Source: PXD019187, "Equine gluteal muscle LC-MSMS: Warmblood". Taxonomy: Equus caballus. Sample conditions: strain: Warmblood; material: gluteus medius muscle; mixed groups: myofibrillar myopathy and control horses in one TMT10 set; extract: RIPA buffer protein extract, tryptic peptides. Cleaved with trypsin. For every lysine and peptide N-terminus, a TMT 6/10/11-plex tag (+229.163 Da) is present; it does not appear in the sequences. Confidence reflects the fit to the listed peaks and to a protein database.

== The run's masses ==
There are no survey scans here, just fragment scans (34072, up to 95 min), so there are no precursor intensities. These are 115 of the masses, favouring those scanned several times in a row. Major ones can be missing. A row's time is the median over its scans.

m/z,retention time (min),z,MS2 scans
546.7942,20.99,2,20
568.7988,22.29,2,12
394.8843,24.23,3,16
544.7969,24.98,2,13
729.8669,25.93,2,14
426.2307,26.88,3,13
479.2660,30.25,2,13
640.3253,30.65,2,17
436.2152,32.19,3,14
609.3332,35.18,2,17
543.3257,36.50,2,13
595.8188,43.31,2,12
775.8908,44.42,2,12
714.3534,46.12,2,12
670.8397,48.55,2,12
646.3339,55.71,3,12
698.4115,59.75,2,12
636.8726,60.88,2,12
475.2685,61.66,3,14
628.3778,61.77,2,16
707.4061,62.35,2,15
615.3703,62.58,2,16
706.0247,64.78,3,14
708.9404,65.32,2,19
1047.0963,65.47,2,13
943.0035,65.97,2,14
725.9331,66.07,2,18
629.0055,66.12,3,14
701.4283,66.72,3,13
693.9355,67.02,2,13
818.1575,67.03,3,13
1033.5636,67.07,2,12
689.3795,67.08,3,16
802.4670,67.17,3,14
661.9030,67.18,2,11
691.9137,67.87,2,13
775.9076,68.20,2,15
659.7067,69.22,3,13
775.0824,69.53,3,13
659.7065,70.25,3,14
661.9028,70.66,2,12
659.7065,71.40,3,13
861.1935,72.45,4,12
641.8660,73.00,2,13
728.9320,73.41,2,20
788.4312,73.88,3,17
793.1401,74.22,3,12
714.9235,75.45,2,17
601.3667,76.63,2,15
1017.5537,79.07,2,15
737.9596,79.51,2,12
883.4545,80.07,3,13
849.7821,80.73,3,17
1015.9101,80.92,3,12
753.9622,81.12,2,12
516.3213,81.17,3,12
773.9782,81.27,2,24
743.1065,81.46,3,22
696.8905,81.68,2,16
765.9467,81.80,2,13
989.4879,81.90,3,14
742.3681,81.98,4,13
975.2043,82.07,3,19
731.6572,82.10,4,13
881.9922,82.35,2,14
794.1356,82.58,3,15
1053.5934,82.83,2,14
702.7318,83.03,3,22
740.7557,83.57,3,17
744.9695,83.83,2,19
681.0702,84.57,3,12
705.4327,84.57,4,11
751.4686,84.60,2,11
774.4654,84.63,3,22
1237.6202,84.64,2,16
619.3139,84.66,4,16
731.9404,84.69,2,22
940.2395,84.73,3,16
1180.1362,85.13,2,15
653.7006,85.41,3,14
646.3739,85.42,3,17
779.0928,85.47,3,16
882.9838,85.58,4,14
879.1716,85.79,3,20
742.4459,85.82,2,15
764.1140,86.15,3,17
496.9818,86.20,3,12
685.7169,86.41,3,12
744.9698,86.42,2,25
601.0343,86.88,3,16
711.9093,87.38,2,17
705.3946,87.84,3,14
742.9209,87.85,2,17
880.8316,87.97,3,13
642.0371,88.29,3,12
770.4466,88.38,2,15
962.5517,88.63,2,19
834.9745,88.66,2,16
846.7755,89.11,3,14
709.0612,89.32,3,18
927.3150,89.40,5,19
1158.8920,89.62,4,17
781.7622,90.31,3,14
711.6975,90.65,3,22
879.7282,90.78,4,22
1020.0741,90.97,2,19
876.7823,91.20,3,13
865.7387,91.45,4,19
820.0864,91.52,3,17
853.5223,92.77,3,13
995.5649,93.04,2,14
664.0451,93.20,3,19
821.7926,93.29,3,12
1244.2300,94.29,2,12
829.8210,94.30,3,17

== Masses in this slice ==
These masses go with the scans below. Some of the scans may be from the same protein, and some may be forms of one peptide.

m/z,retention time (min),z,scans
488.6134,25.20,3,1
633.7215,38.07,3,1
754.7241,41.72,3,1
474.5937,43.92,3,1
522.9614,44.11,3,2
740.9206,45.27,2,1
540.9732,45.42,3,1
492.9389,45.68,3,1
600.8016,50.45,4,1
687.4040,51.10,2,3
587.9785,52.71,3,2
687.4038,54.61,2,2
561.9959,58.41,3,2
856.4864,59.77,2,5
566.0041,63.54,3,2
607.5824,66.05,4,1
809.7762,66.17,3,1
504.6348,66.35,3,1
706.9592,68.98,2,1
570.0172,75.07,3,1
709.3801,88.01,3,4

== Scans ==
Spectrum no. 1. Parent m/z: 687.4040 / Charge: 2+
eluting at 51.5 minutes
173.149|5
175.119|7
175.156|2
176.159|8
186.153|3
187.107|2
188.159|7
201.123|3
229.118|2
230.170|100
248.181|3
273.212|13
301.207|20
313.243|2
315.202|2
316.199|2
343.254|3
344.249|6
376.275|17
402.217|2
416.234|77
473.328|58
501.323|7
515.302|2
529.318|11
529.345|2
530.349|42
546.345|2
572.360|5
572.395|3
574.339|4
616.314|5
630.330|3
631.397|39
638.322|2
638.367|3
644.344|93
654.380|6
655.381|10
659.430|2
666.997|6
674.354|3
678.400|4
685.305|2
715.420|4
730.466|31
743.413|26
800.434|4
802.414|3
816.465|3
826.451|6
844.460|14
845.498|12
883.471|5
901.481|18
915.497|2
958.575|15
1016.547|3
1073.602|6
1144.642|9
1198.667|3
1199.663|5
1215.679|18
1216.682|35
Peak assignments: 376.275 = y1+ +K | 473.328 = y2+ +P | 530.349 = y3+ +G | 631.397 = y4+ +T | 316.199 = y4++ | 730.466 = y5+ +V | 845.498 = y6+ +D | 958.575 = y7+ +I | 1073.602 = y8+ +D | 301.207 = b1+ +A | 416.234 = b2+ +D | 529.318 = b3+ +I | 644.344 = b4+ +D | 743.413 = b5+ +V | 844.460 = b6+ +T | 901.481 = b7+ +G | 826.451 = b6-H2O+ | 883.471 = b7-H2O+ | 273.212 = a1+ | 501.323 = a3+ | 715.420 = a5+ | 816.465 = a6+ | 678.400 = precursor-H2O++ | 201.123 = int VT | 229.118 = int DI | 230.170 = intact tag
Rank 1: ADIDVTGPK
Estimated confidence: 0.99

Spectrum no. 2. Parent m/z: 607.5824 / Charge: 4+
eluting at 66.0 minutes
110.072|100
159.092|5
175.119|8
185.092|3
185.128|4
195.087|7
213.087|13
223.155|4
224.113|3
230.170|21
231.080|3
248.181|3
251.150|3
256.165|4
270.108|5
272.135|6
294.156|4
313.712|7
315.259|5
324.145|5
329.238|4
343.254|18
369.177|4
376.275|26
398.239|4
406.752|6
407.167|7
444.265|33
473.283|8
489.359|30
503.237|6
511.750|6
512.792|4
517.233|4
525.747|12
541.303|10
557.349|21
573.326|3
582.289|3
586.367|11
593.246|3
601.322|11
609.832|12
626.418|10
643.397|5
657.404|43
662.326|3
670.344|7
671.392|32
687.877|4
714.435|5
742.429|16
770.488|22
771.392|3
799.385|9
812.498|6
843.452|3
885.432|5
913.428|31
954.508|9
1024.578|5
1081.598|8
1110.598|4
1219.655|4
Peak assignments: 376.275 = y1+ +K | 489.359 = y2+ +L | 626.418 = y3+ +H | 313.712 = y3++ | 812.498 = y4+ +W | 406.752 = y4++ | 1024.578 = y6+ +PD | 512.792 = y6++ | 1081.598 = y7+ +G | 541.303 = y7++ | 609.832 = y8++ +H | 687.877 = y10++ +GV | 843.452 = y13++ +PDV | 329.238 = b1+ +V | 444.265 = b2+ +D | 557.349 = b3+ +I | 671.392 = b4+ +N | 742.429 = b5+ +A | 954.508 = b7+ +PD | 1110.598 = b9+ +VG | 398.239 = y4-NH3++ | 601.322 = y8-NH3++ | 643.397 = a4+ | 714.435 = a5+ | 185.092 = int PD-CO | 195.087 = int HG | 213.087 = int PD | 223.155 = int HL-CO | 251.150 = int HL | 256.165 = int VGV | 270.108 = int GPD | 294.156 = int GVH | 324.145 = int WH | 369.177 = int PDVG | 407.167 = int HGPD | 110.072 = immonium H | 159.092 = immonium W | 230.170 = intact tag
Rank 1: VDINAPDVGVHGPDWHLK
Estimated confidence: 0.99

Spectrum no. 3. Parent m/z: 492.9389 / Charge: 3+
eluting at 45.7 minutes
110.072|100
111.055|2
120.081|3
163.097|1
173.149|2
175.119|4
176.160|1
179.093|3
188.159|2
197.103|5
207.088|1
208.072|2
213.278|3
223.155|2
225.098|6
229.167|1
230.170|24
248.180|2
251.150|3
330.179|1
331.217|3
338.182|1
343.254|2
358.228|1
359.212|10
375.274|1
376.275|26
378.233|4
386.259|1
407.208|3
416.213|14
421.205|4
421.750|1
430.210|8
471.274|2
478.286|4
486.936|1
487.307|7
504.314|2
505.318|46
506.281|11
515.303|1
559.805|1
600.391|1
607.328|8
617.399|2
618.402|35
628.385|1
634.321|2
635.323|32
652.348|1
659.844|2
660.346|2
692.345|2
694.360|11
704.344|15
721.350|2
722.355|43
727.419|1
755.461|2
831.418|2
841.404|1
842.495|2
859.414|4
Peak assignments: 376.275 = y1+ +K | 505.318 = y2+ +E | 618.402 = y3+ +L | 755.461 = y4+ +H | 378.233 = y4++ | 842.495 = y5+ +S | 421.750 = y5++ | 559.805 = y7++ +FE | 359.212 = b1+ +E | 506.281 = b2+ +F | 635.323 = b3+ +E | 722.355 = b4+ +S | 859.414 = b5+ +H | 430.210 = b5++ | 487.307 = y2-H2O+ | 600.391 = y3-H2O+ | 704.344 = b4-H2O+ | 841.404 = b5-H2O+ | 421.205 = b5-H2O++ | 331.217 = a1+ | 478.286 = a2+ | 607.328 = a3+ | 694.360 = a4+ | 831.418 = a5+ | 486.936 = precursor-H2O+++ | 197.103 = int SH-CO | 207.088 = int SH-H2O | 223.155 = int HL-CO | 225.098 = int SH | 251.150 = int HL | 338.182 = int SHL | 110.072 = immonium H | 120.081 = immonium F | 230.170 = intact tag
Rank 1: EFESHLEK
Estimated confidence: 0.99

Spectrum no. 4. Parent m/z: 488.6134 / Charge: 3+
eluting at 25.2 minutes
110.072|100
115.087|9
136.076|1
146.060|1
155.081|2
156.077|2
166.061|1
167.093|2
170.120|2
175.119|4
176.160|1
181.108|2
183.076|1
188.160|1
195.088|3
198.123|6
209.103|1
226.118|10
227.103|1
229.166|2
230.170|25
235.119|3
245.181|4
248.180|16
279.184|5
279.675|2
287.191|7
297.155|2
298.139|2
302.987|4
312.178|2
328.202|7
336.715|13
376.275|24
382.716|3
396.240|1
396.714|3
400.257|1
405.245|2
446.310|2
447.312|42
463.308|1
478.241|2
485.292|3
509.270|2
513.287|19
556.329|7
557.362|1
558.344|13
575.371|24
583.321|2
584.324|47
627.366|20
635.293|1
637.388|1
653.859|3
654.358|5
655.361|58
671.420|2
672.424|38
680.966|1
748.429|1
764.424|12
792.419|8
Peak assignments: 376.275 = y1+ +K | 447.312 = y2+ +A | 575.371 = y3+ +Q | 672.424 = y4+ +P | 336.715 = y4++ | 405.245 = y5++ +H | 287.191 = b1+ +G | 513.287 = b3+ +PE | 584.324 = b4+ +A | 655.361 = b5+ +A | 792.419 = b6+ +H | 396.714 = b6++ | 509.270 = b8++ +PQ | 557.362 = y3-H2O+ | 558.344 = y3-NH3+ | 279.675 = y3-NH3++ | 328.202 = y4-NH3++ | 485.292 = a3+ | 556.329 = a4+ | 627.366 = a5+ | 764.424 = a6+ | 181.108 = int AH-CO | 198.123 = int PQ-CO | 209.103 = int AH | 226.118 = int PQ | 227.103 = int PE | 235.119 = int HP | 297.155 = int PQA | 298.139 = int PEA | 110.072 = immonium H | 230.170 = intact tag
Rank 1: GPEAAHPQAK
Estimated confidence: 0.99

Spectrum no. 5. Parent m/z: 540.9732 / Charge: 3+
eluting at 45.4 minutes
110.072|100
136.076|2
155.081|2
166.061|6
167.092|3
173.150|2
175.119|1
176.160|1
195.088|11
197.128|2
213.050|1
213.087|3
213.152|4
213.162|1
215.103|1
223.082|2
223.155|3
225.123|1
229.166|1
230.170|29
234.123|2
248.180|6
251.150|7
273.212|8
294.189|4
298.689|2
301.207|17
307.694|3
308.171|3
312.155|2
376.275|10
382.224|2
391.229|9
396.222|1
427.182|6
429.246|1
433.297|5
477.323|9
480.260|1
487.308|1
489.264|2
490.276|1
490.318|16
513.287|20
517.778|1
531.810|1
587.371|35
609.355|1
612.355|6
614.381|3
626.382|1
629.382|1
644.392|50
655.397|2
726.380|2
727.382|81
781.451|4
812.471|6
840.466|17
Peak assignments: 376.275 = y1+ +K | 433.297 = y2+ +G | 490.318 = y3+ +G | 587.371 = y4+ +P | 294.189 = y4++ | 644.392 = y5+ +G | 781.451 = y6+ +H | 391.229 = y6++ | 301.207 = b1+ +A | 513.287 = b3+ +PD | 612.355 = b4+ +V | 727.382 = b5+ +D | 840.466 = b6+ +I | 489.264 = b7++ +H | 517.778 = b8++ +G | 480.260 = b7-H2O++ | 273.212 = a1+ | 812.471 = a6+ | 155.081 = int GP | 167.092 = int HG-CO | 195.088 = int HG | 213.087 = int PD | 215.103 = int DV | 223.155 = int IH-CO | 251.150 = int IH | 308.171 = int IHG | 312.155 = int PDV | 427.182 = int PDVD | 110.072 = immonium H | 230.170 = intact tag
Rank 1: APDVDIHGPGGK
Estimated confidence: 0.99

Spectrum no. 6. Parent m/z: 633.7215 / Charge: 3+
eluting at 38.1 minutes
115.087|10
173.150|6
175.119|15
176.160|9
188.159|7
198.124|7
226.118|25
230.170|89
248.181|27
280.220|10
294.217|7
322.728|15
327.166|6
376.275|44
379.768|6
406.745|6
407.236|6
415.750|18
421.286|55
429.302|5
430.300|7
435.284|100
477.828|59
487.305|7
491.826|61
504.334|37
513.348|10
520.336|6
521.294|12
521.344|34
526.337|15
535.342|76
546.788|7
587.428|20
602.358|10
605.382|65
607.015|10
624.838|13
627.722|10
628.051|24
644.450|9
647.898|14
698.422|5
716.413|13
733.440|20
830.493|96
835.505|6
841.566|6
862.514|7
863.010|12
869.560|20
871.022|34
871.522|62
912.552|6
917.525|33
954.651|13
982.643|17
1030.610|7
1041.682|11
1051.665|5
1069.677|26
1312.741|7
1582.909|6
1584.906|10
Peak assignments: 376.275 = y1+ +K | 504.334 = y2+ +Q | 605.382 = y3+ +T | 733.440 = y4+ +Q | 830.493 = y5+ +P | 415.750 = y5++ | 917.525 = y6+ +S | 1030.610 = y7+ +L | 1312.741 = y10+ +GPQ | 587.428 = b1+ +K | 294.217 = b1++ | 644.450 = b2+ +G | 322.728 = b2++ | 869.560 = b4+ +PQ | 435.284 = b4++ | 982.643 = b5+ +L | 491.826 = b5++ | 1069.677 = b6+ +S | 535.342 = b6++ | 647.898 = b8++ +PQ | 698.422 = b9++ +T | 487.305 = y2-NH3+ | 716.413 = y4-NH3+ | 406.745 = y5-H2O++ | 407.236 = y5-NH3++ | 1051.665 = b6-H2O+ | 526.337 = b6-H2O++ | 841.566 = a4+ | 954.651 = a5+ | 1041.682 = a6+ | 627.722 = precursor-H2O+++ | 628.051 = precursor-NH3+++ | 198.124 = int PQ-CO | 226.118 = int PQ | 327.166 = int PQT | 230.170 = intact tag
Rank 1: KGPQLSPQTQK
Estimated confidence: 0.99

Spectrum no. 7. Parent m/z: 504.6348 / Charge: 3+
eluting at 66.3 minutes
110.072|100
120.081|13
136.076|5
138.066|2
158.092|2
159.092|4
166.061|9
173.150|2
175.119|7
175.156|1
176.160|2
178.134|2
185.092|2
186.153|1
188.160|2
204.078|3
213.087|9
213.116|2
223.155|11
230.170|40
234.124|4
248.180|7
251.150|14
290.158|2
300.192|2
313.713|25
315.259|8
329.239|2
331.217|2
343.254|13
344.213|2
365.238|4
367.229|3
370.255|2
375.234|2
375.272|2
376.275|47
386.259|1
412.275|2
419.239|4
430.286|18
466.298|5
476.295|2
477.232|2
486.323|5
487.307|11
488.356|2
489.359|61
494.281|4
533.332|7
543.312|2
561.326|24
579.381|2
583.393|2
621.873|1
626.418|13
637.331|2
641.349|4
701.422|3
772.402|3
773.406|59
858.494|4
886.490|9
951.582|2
Peak assignments: 376.275 = y1+ +K | 489.359 = y2+ +L | 626.418 = y3+ +H | 313.713 = y3++ | 370.255 = y4++ +I | 951.582 = y6+ +PD | 476.295 = y6++ | 343.254 = b1+ +I | 430.286 = b2+ +S | 561.326 = b3+ +M | 773.406 = b5+ +PD | 886.490 = b6+ +I | 412.275 = b2-H2O+ | 543.312 = b3-H2O+ | 315.259 = a1+ | 533.332 = a3+ | 858.494 = a6+ | 185.092 = int PD-CO | 213.087 = int PD | 223.155 = int IH-CO | 251.150 = int IH | 110.072 = immonium H | 230.170 = intact tag
Rank 1: ISMPDIHLK
Estimated confidence: 0.99

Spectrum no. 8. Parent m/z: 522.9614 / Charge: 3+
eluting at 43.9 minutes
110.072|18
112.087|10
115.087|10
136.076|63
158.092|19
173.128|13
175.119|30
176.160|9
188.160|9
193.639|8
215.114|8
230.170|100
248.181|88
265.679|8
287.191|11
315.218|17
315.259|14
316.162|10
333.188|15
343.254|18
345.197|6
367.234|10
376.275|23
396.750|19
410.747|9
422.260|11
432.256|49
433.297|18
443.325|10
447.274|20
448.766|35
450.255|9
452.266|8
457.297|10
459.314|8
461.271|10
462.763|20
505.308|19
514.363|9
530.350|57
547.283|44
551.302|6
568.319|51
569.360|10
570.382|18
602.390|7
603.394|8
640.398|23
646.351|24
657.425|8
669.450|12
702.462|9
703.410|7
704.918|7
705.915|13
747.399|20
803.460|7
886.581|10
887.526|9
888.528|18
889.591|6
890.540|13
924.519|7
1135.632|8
Peak assignments: 175.119 = y1+ +R | 333.188 = y3+ +TG | 432.256 = y4+ +V | 547.283 = y5+ +D | 646.351 = y6+ +V | 747.399 = y7+ +T | 193.639 = b1++ +R | 657.425 = b4+ +VTA | 410.747 = b5++ +Y | 461.271 = b6++ +T | 1135.632 = b8+ +VD | 568.319 = b8++ | 158.092 = y1-NH3+ | 215.114 = y2-NH3+ | 316.162 = y3-NH3+ | 569.360 = b3-NH3+ | 640.398 = b4-NH3+ | 803.460 = b5-NH3+ | 452.266 = b6-H2O++ | 112.087 = immonium R-NH3 | 136.076 = immonium Y | 230.170 = intact tag
Rank 1: RVTAYTVDVTGR
Estimated confidence: 0.99

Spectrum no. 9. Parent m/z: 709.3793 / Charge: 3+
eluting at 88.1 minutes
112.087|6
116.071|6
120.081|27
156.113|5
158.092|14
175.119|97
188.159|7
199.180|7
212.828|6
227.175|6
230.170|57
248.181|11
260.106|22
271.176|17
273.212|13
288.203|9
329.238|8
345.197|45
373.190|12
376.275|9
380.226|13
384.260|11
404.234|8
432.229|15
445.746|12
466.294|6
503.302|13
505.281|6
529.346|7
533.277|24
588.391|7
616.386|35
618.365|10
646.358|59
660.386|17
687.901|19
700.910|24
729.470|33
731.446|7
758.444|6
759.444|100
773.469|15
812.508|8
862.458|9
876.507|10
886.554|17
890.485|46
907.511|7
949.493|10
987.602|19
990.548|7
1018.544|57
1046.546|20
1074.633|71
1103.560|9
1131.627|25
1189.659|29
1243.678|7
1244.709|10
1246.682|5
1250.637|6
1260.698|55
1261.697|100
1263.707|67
Peak assignments: 175.119 = y1+ +R | 862.458 = y8+ | 949.493 = y9+ +S | 1046.546 = y10+ +P | 1103.560 = y11+ +G | 1250.637 = y12+ +F | 329.238 = b1+ +V | 503.302 = b3+ +SS | 616.386 = b4+ +L | 729.470 = b5+ +L | 876.507 = b6+ +M[+15.9949] | 158.092 = y1-NH3+ | 812.508 = b6-CH4SO+ | 588.391 = a4+ | 112.087 = immonium R-NH3 | 120.081 = immonium F | 230.170 = intact tag
Rank 1: VSSLLM[+15.9949]FGPSSETSLLGR
Estimated confidence: 0.98

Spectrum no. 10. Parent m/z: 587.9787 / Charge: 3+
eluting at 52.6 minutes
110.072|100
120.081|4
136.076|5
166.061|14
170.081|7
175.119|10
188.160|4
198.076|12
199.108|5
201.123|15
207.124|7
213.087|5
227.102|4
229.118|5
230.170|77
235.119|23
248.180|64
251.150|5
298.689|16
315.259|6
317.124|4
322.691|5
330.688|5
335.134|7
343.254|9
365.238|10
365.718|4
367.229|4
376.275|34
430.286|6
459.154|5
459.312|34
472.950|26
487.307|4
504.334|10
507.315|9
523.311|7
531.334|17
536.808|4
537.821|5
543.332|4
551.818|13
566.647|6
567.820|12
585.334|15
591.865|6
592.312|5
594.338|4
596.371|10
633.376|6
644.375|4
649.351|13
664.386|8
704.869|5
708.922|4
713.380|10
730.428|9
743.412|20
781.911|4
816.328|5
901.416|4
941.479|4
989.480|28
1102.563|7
Peak assignments: 376.275 = y1+ +K | 523.311 = y2+ +M[+15.9949] | 330.688 = y3++ +H | 343.254 = b1+ +I | 430.286 = b2+ +S | 531.334 = b3+ +T | 743.412 = b5+ +PD | 989.480 = b7+ +MD | 1102.563 = b8+ +L | 459.312 = y2-CH4SO+ | 596.371 = y3-CH4SO+ | 298.689 = y3-CH4SO++ | 315.259 = a1+ | 566.647 = precursor-CH4SO+++ | 459.154 = int PDMD | 110.072 = immonium H | 230.170 = intact tag
Rank 1: ISTPDMDLHM[+15.9949]K
Estimated confidence: 0.95

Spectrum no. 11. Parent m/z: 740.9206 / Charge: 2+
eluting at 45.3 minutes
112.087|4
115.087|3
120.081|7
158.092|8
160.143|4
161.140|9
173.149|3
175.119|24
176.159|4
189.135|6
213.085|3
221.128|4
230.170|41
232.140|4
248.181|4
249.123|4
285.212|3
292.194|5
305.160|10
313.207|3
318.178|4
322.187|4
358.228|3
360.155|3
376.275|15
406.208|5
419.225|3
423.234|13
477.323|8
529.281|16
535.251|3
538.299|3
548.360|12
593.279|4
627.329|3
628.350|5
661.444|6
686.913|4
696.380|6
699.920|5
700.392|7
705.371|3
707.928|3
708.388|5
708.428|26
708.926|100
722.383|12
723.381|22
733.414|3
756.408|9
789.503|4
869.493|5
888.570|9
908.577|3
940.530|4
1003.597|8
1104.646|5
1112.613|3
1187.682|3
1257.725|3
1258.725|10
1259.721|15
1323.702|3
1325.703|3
Peak assignments: 376.275 = y1+ +K | 477.323 = y2+ +T | 548.360 = y3+ +A | 661.444 = y4+ +I | 789.503 = y5+ +Q | 888.570 = y6+ +V | 1003.597 = y7+ +D | 1104.646 = y8+ +T | 593.279 = b3+ +M[+15.9949]TD | 529.281 = b3-CH4SO+ | 628.350 = b4-CH4SO+ | 756.408 = b5-CH4SO+ | 869.493 = b6-CH4SO+ | 940.530 = b7-CH4SO+ | 708.926 = precursor-CH4SO++ | 230.170 = intact tag
Rank 1: M[+15.9949]TDVQIATK
Estimated confidence: 0.90

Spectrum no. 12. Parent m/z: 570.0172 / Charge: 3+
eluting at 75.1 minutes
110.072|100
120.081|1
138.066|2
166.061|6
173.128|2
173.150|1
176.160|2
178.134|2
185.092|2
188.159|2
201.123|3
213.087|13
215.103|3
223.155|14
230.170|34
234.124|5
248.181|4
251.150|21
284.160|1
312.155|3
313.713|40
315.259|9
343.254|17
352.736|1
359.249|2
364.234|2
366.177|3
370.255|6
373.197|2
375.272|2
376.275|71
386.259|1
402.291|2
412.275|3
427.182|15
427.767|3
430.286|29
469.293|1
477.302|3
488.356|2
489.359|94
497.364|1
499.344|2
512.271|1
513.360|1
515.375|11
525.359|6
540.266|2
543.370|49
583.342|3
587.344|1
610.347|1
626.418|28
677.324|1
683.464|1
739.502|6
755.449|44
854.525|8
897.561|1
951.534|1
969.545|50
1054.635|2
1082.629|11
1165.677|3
Peak assignments: 376.275 = y1+ +K | 489.359 = y2+ +L | 626.418 = y3+ +H | 313.713 = y3++ | 739.502 = y4+ +L | 370.255 = y4++ | 427.767 = y5++ +D | 477.302 = y6++ +V | 1165.677 = y8+ +PD | 583.342 = y8++ | 343.254 = b1+ +I | 430.286 = b2+ +S | 543.370 = b3+ +L | 755.449 = b5+ +PD | 854.525 = b6+ +V | 969.545 = b7+ +D | 1082.629 = b8+ +L | 610.347 = b9++ +H | 359.249 = y1-NH3+ | 412.275 = b2-H2O+ | 525.359 = b3-H2O+ | 951.534 = b7-H2O+ | 315.259 = a1+ | 402.291 = a2+ | 515.375 = a3+ | 1054.635 = a8+ | 173.128 = int SL-CO | 185.092 = int PD-CO | 201.123 = int SL | 213.087 = int PD | 215.103 = int DV | 223.155 = int LH-CO | 251.150 = int LH | 312.155 = int PDV | 364.234 = int LHL | 366.177 = int DLH | 427.182 = int PDVD | 540.266 = int PDVDL | 677.324 = int PDVDLH | 110.072 = immonium H | 230.170 = intact tag
Rank 1: ISLPDVDLHLK
Estimated confidence: 0.99

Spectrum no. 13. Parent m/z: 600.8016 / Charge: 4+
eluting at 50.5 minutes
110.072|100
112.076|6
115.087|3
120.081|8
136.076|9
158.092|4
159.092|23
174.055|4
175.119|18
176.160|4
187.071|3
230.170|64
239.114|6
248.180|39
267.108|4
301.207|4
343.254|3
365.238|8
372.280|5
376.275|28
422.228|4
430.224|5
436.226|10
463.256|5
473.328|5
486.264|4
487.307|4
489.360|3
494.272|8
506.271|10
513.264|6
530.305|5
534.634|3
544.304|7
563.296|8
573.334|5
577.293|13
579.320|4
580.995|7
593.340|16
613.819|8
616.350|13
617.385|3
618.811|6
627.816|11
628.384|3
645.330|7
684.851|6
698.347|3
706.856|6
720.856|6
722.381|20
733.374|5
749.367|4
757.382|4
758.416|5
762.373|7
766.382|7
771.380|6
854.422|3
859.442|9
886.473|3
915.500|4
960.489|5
Peak assignments: 175.119 = y1+ +R | 494.272 = y4+ +FTA | 593.340 = y5+ +V | 722.381 = y6+ +E | 859.442 = y7+ +H | 430.224 = y7++ | 960.489 = y8+ +T | 436.226 = b6++ | 513.264 = b8++ +PG | 577.293 = b9++ +Q | 627.816 = b10++ +T | 720.856 = b11++ +W | 771.380 = b12++ +T | 158.092 = y1-NH3+ | 854.422 = b6-NH3+ | 618.811 = b10-H2O++ | 762.373 = b12-H2O++ | 239.114 = int TH | 267.108 = int HE | 110.072 = immonium H | 120.081 = immonium F | 159.092 = immonium W | 230.170 = intact tag
Rank 1: GDRSPEPGQTWTHEVFTAR
Estimated confidence: 0.99

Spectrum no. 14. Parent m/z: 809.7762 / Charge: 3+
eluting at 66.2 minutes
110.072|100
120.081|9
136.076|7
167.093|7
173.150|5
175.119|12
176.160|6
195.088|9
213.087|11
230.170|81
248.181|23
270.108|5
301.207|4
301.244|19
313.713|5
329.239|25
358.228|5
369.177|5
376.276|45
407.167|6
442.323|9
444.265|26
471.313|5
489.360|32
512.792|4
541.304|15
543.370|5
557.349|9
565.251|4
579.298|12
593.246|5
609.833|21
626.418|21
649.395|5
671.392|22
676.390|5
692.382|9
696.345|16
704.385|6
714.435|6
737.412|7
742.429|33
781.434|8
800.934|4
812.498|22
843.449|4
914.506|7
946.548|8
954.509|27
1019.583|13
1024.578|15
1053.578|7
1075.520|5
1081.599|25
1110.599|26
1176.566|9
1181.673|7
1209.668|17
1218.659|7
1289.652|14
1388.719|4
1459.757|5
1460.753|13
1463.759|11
The same neutral mass as scan 2, at another charge and at about the same time. Shared peaks include that scan's y3++, y4+, y6+, y6++, y7+, y7++, y8++ and y13++.
Peak assignments: 376.276 = y1+ +K | 489.360 = y2+ +L | 626.418 = y3+ +H | 313.713 = y3++ | 812.498 = y4+ +W | 1024.578 = y6+ +PD | 512.792 = y6++ | 1081.599 = y7+ +G | 541.304 = y7++ | 1218.659 = y8+ +H | 609.833 = y8++ | 737.412 = y11++ +VGV | 843.449 = y13++ +PD | 329.239 = b1+ +V | 444.265 = b2+ +D | 557.349 = b3+ +I | 671.392 = b4+ +N | 742.429 = b5+ +A | 954.509 = b7+ +PD | 1053.578 = b8+ +V | 1110.599 = b9+ +G | 1209.668 = b10+ +V | 301.244 = a1+ | 714.435 = a5+ | 1181.673 = a10+ | 167.093 = int HG-CO | 195.088 = int HG | 213.087 = int PD | 270.108 = int GPD | 369.177 = int PDVG | 407.167 = int HGPD | 110.072 = immonium H | 230.170 = intact tag
Rank 1: VDINAPDVGVHGPDWHLK
Estimated confidence: 0.99

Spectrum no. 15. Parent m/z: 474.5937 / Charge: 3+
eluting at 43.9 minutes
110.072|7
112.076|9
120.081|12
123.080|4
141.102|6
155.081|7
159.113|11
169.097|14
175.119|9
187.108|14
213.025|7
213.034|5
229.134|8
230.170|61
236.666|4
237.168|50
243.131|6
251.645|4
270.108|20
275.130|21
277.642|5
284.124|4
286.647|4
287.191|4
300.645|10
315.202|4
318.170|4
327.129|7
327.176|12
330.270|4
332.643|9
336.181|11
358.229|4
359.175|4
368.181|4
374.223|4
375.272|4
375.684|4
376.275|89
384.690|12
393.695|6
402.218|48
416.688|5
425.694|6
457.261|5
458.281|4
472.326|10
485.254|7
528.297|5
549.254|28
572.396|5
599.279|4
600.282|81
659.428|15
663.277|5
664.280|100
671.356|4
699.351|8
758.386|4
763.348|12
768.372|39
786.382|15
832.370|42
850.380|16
Peak assignments: 376.275 = y1+ +K | 237.168 = y2++ +P | 572.396 = y3+ +V | 659.428 = y4+ +S | 287.191 = b1+ +G | 402.218 = b2+ +D | 549.254 = b3+ +M[+15.9949] | 664.280 = b4+ +D | 763.348 = b5+ +V | 850.380 = b6+ +S | 485.254 = b3-CH4SO+ | 600.282 = b4-CH4SO+ | 699.351 = b5-CH4SO+ | 786.382 = b6-CH4SO+ | 832.370 = b6-H2O+ | 374.223 = a2+ | 159.113 = int VS-CO | 169.097 = int VS-H2O | 187.108 = int VS | 230.170 = intact tag
Rank 1: GDM[+15.9949]DVSVPK
Estimated confidence: 0.99

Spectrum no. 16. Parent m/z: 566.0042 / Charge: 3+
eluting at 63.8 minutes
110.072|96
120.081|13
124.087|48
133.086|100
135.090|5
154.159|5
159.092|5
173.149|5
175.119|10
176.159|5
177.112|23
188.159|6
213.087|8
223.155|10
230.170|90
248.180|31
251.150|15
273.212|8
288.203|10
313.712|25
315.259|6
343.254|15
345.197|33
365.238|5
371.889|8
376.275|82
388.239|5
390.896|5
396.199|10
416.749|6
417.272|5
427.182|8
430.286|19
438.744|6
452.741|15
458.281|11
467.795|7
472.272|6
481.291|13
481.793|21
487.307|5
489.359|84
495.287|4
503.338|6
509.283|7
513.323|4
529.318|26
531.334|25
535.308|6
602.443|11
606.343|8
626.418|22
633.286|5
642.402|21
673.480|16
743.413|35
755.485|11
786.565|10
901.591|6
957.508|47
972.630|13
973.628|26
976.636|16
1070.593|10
Peak assignments: 376.275 = y1+ +K | 489.359 = y2+ +L | 626.418 = y3+ +H | 313.712 = y3++ | 343.254 = b1+ +I | 430.286 = b2+ +S | 531.334 = b3+ +T | 743.413 = b5+ +PD | 957.508 = b7+ +VD | 1070.593 = b8+ +L | 513.323 = b3-H2O+ | 315.259 = a1+ | 503.338 = a3+ | 427.182 = int PDVD | 110.072 = immonium H | 230.170 = intact tag
Rank 1: ISTPDVDLHLK
Estimated confidence: 0.99

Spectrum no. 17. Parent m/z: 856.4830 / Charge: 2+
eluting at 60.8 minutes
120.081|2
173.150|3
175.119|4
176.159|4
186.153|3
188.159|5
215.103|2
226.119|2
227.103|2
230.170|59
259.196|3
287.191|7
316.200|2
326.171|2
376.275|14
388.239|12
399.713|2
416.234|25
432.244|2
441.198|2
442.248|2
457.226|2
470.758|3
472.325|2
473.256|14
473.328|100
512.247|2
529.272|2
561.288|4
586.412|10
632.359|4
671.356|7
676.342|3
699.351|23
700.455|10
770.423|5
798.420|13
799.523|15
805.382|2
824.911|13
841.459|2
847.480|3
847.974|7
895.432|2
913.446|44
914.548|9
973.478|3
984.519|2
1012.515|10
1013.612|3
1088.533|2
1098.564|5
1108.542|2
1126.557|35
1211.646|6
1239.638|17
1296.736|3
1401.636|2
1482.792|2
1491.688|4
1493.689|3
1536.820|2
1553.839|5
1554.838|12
Peak assignments: 376.275 = y1+ +K | 473.328 = y2+ +P | 586.412 = y3+ +L | 700.455 = y4+ +N | 799.523 = y5+ +V | 914.548 = y6+ +D | 1013.612 = y7+ +V | 1296.736 = y10+ +GPE | 287.191 = b1+ +G | 416.234 = b2+ +E | 473.256 = b3+ +G | 699.351 = b5+ +PE | 798.420 = b6+ +V | 913.446 = b7+ +D | 1012.515 = b8+ +V | 1126.557 = b9+ +N | 1239.638 = b10+ +L | 895.432 = b7-H2O+ | 1108.542 = b9-H2O+ | 259.196 = a1+ | 388.239 = a2+ | 671.356 = a5+ | 770.423 = a6+ | 984.519 = a8+ | 1098.564 = a9+ | 1211.646 = a10+ | 847.480 = precursor-H2O++ | 847.974 = precursor-NH3++ | 215.103 = int VD | 227.103 = int PE | 326.171 = int PEV | 441.198 = int PEVD | 230.170 = intact tag
Rank 1: GEGPEVDVNLPK
Estimated confidence: 0.99

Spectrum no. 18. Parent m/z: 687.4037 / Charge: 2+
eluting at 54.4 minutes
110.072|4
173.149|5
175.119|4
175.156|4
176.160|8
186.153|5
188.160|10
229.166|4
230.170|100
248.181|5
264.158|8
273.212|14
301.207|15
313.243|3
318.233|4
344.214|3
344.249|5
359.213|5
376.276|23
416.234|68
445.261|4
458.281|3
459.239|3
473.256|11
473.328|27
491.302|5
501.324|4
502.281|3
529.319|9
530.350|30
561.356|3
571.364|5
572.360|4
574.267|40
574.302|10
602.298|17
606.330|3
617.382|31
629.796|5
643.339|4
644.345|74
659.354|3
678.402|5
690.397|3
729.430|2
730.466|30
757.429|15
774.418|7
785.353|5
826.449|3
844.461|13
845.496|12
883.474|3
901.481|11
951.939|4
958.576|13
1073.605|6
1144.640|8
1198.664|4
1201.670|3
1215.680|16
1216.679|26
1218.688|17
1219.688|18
Peak assignments: 376.276 = y1+ +K | 473.328 = y2+ +P | 530.350 = y3+ +G | 617.382 = y4+ +S | 730.466 = y5+ +I | 845.496 = y6+ +D | 958.576 = y7+ +I | 1073.605 = y8+ +D | 301.207 = b1+ +A | 416.234 = b2+ +D | 529.319 = b3+ +I | 644.345 = b4+ +D | 757.429 = b5+ +I | 844.461 = b6+ +S | 901.481 = b7+ +G | 826.449 = b6-H2O+ | 883.474 = b7-H2O+ | 273.212 = a1+ | 501.324 = a3+ | 729.430 = a5+ | 678.402 = precursor-H2O++ | 230.170 = intact tag
Rank 1: ADIDISGPK
Estimated confidence: 0.99

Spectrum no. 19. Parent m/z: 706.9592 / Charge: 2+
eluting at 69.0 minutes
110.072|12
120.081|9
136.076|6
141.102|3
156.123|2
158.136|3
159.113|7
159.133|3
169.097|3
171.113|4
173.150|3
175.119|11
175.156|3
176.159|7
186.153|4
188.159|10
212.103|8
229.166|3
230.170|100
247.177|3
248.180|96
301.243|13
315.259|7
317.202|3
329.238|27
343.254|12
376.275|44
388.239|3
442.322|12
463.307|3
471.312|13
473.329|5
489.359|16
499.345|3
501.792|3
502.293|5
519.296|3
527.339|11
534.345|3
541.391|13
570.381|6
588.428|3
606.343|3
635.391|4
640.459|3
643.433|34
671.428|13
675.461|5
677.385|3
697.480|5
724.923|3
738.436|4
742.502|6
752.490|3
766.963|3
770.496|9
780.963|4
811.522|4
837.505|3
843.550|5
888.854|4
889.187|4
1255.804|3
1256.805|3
Peak assignments: 376.275 = y1+ +K | 489.359 = y2+ +I | 643.433 = y4+ +PG | 742.502 = y5+ +V | 843.550 = y6+ +T | 343.254 = b1+ +L | 471.312 = b2+ +Q | 570.381 = b3+ +V | 671.428 = b4+ +T | 770.496 = b5+ +V | 752.490 = b5-H2O+ | 315.259 = a1+ | 230.170 = intact tag
Rank 1: LQVTVPGIK
Estimated confidence: 0.99

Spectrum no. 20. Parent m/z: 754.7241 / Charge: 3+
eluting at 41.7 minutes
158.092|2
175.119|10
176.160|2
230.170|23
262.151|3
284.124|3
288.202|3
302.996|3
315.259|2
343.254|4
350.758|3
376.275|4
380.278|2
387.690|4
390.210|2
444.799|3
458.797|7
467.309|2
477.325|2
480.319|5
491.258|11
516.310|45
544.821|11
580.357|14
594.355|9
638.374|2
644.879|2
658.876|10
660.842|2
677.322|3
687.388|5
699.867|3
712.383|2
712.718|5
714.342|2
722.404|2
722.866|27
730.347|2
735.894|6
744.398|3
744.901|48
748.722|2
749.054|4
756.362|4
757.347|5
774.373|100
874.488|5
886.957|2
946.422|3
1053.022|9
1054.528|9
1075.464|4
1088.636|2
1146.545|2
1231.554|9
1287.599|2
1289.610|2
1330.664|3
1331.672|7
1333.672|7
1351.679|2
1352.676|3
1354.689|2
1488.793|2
Peak assignments: 175.119 = y1+ +R | 262.151 = y2+ +S | 390.210 = y3+ +Q | 491.258 = y4+ +T | 677.322 = y6+ +GE | 774.373 = y7+ +P | 387.690 = y7++ | 946.422 = y9+ +GD | 1075.464 = y10+ +E | 1231.554 = y12+ +GV | 343.254 = b1+ +L | 350.758 = b2++ +K | 458.797 = b4++ +SE | 516.310 = b5++ +D | 1088.636 = b6+ +G | 544.821 = b6++ | 594.355 = b7++ +V | 658.876 = b8++ +E | 687.388 = b9++ +G | 1488.793 = b10+ +D | 744.901 = b10++ | 158.092 = y1-NH3+ | 756.362 = y7-H2O+ | 757.347 = y7-NH3+ | 735.894 = b10-H2O++ | 315.259 = a1+ | 748.722 = precursor-H2O+++ | 749.054 = precursor-NH3+++ | 284.124 = int PGE | 230.170 = intact tag
Rank 1: LKSEDGVEGDPGETQSR
Estimated confidence: 0.99

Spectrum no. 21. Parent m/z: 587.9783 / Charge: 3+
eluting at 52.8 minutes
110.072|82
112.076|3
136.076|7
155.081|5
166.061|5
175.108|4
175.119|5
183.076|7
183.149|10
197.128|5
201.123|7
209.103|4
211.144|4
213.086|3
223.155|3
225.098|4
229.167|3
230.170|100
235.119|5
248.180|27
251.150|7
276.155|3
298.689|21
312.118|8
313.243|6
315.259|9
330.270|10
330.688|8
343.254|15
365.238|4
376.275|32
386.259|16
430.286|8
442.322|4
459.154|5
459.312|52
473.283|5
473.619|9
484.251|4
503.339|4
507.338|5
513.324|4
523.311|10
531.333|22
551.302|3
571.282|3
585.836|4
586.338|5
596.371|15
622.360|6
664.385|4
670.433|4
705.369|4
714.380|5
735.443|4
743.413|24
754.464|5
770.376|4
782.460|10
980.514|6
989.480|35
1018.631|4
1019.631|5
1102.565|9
Same precursor as scan 10 and at about the same time. The peaks in common include scan 10's b2+, b3+, b5+, b7+, b8+, y1+, y2+ and y3++.
Peak assignments: 376.275 = y1+ +K | 523.311 = y2+ +M[+15.9949] | 330.688 = y3++ +H | 343.254 = b1+ +I | 430.286 = b2+ +S | 531.333 = b3+ +T | 743.413 = b5+ +PD | 989.480 = b7+ +MD | 1102.565 = b8+ +L | 459.312 = y2-CH4SO+ | 596.371 = y3-CH4SO+ | 298.689 = y3-CH4SO++ | 513.324 = b3-H2O+ | 315.259 = a1+ | 503.339 = a3+ | 459.154 = int PDMD | 110.072 = immonium H | 230.170 = intact tag
Rank 1: ISTPDMDLHM[+15.9949]K
Estimated confidence: 0.99

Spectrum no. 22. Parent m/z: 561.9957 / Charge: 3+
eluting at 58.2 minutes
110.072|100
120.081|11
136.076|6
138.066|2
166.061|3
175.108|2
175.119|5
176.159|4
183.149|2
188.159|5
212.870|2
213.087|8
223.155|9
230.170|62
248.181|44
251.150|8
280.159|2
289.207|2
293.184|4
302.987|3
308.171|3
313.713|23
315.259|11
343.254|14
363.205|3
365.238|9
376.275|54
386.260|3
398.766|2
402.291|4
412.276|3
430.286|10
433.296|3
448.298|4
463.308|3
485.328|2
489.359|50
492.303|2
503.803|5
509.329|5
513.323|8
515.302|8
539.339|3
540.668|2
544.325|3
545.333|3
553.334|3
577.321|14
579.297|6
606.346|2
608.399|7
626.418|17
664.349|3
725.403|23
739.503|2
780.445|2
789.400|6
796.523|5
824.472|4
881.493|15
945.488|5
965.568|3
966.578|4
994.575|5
Peak assignments: 376.275 = y1+ +K | 489.359 = y2+ +L | 626.418 = y3+ +H | 313.713 = y3++ | 739.503 = y4+ +L | 796.523 = y5+ +G | 398.766 = y5++ | 448.298 = y6++ +V | 343.254 = b1+ +I | 430.286 = b2+ +S | 577.321 = b3+ +M[+15.9949] | 789.400 = b5+ +PD | 945.488 = b7+ +VG | 545.333 = y8-H2O++ | 412.276 = b2-H2O+ | 513.323 = b3-CH4SO+ | 725.403 = b5-CH4SO+ | 824.472 = b6-CH4SO+ | 881.493 = b7-CH4SO+ | 994.575 = b8-CH4SO+ | 315.259 = a1+ | 402.291 = a2+ | 540.668 = precursor-CH4SO+++ | 213.087 = int PD | 223.155 = int LH-CO | 251.150 = int LH | 308.171 = int GLH | 110.072 = immonium H | 230.170 = intact tag
Rank 1: ISM[+15.9949]PDVGLHLK
Estimated confidence: 0.99

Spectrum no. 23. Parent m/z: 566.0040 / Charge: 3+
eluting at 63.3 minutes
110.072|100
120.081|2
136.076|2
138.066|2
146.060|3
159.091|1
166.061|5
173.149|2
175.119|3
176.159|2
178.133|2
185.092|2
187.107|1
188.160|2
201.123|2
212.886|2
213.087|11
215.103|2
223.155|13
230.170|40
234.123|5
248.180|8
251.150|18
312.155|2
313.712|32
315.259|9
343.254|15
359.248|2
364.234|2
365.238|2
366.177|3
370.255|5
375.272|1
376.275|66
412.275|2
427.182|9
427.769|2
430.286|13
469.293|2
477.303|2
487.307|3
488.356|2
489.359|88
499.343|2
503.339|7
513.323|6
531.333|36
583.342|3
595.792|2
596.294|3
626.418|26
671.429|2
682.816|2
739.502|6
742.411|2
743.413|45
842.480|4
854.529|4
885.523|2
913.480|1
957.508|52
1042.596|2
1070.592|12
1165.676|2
The same precursor as scan 16 and at about the same time. Recurring here: scan 16's b3+, b5+, b7+, b8+, y1+, y2+, y3+ and y3++.
Peak assignments: 376.275 = y1+ +K | 489.359 = y2+ +L | 626.418 = y3+ +H | 313.712 = y3++ | 739.502 = y4+ +L | 370.255 = y4++ | 854.529 = y5+ +D | 427.769 = y5++ | 477.303 = y6++ +V | 1165.676 = y8+ +PD | 583.342 = y8++ | 343.254 = b1+ +I | 430.286 = b2+ +S | 531.333 = b3+ +T | 743.413 = b5+ +PD | 842.480 = b6+ +V | 957.508 = b7+ +D | 1070.592 = b8+ +L | 359.248 = y1-NH3+ | 412.275 = b2-H2O+ | 513.323 = b3-H2O+ | 315.259 = a1+ | 503.339 = a3+ | 1042.596 = a8+ | 185.092 = int PD-CO | 187.107 = int DV-CO | 213.087 = int PD | 215.103 = int DV | 223.155 = int LH-CO | 251.150 = int LH | 312.155 = int PDV | 364.234 = int LHL | 366.177 = int DLH | 427.182 = int PDVD | 110.072 = immonium H | 230.170 = intact tag
Rank 1: ISTPDVDLHLK
Estimated confidence: 0.99

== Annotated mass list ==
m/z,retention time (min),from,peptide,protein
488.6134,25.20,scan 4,GPEAAHPQAK,ZNF592
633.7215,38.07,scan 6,KGPQLSPQTQK,ZNF592
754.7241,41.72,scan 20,LKSEDGVEGDPGETQSR,AHNAK
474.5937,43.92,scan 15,GDM[+15.9949]DVSVPK,AHNAK
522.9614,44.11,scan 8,RVTAYTVDVTGR,AHNAK
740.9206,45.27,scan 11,M[+15.9949]TDVQIATK,ZNF592
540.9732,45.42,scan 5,APDVDIHGPGGK,AHNAK
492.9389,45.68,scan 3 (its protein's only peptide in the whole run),EFESHLEK,SMYD2 (rests on one peptide)
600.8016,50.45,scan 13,GDRSPEPGQTWTHEVFTAR,AHNAK
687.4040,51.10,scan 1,ADIDVTGPK,AHNAK
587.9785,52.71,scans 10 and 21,ISTPDMDLHM[+15.9949]K,AHNAK
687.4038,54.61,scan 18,ADIDISGPK,AHNAK
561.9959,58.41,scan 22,ISM[+15.9949]PDVGLHLK,AHNAK
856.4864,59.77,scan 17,GEGPEVDVNLPK,AHNAK
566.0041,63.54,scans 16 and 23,ISTPDVDLHLK,AHNAK
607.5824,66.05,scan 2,VDINAPDVGVHGPDWHLK,AHNAK
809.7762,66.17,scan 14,VDINAPDVGVHGPDWHLK,AHNAK
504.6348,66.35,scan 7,ISMPDIHLK,AHNAK
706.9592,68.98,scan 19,LQVTVPGIK,AHNAK
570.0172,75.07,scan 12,ISLPDVDLHLK,AHNAK
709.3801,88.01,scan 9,VSSLLM[+15.9949]FGPSSETSLLGR,ZNF592

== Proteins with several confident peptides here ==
- Scans 1, 2, 5, 7, 8, 10, 12, 13, 14, 15, 16, 17, 18, 19, 20, 21, 22 and 23: 15 peptides of AHNAK nucleoprotein (AHNAK, A0A3Q2HJF2). These scans cover residues 91-109, 134-150, 157-168, 241-249, 417-428, 818-828, 892-912, 946-956, 1153-1161, 1195-1205, 1211-1219, 1451-1461, 1492-1509 and 1920-1928 of its 5885 residues.
- Scans 4, 6, 9 and 11: 4 peptides of Alpha-protein kinase 3 (ZNF592, A0A3Q2H1S7). These scans cover residues 1547-1564, 1681-1689, 1728-1737 and 1749-1759 of its 1806 residues.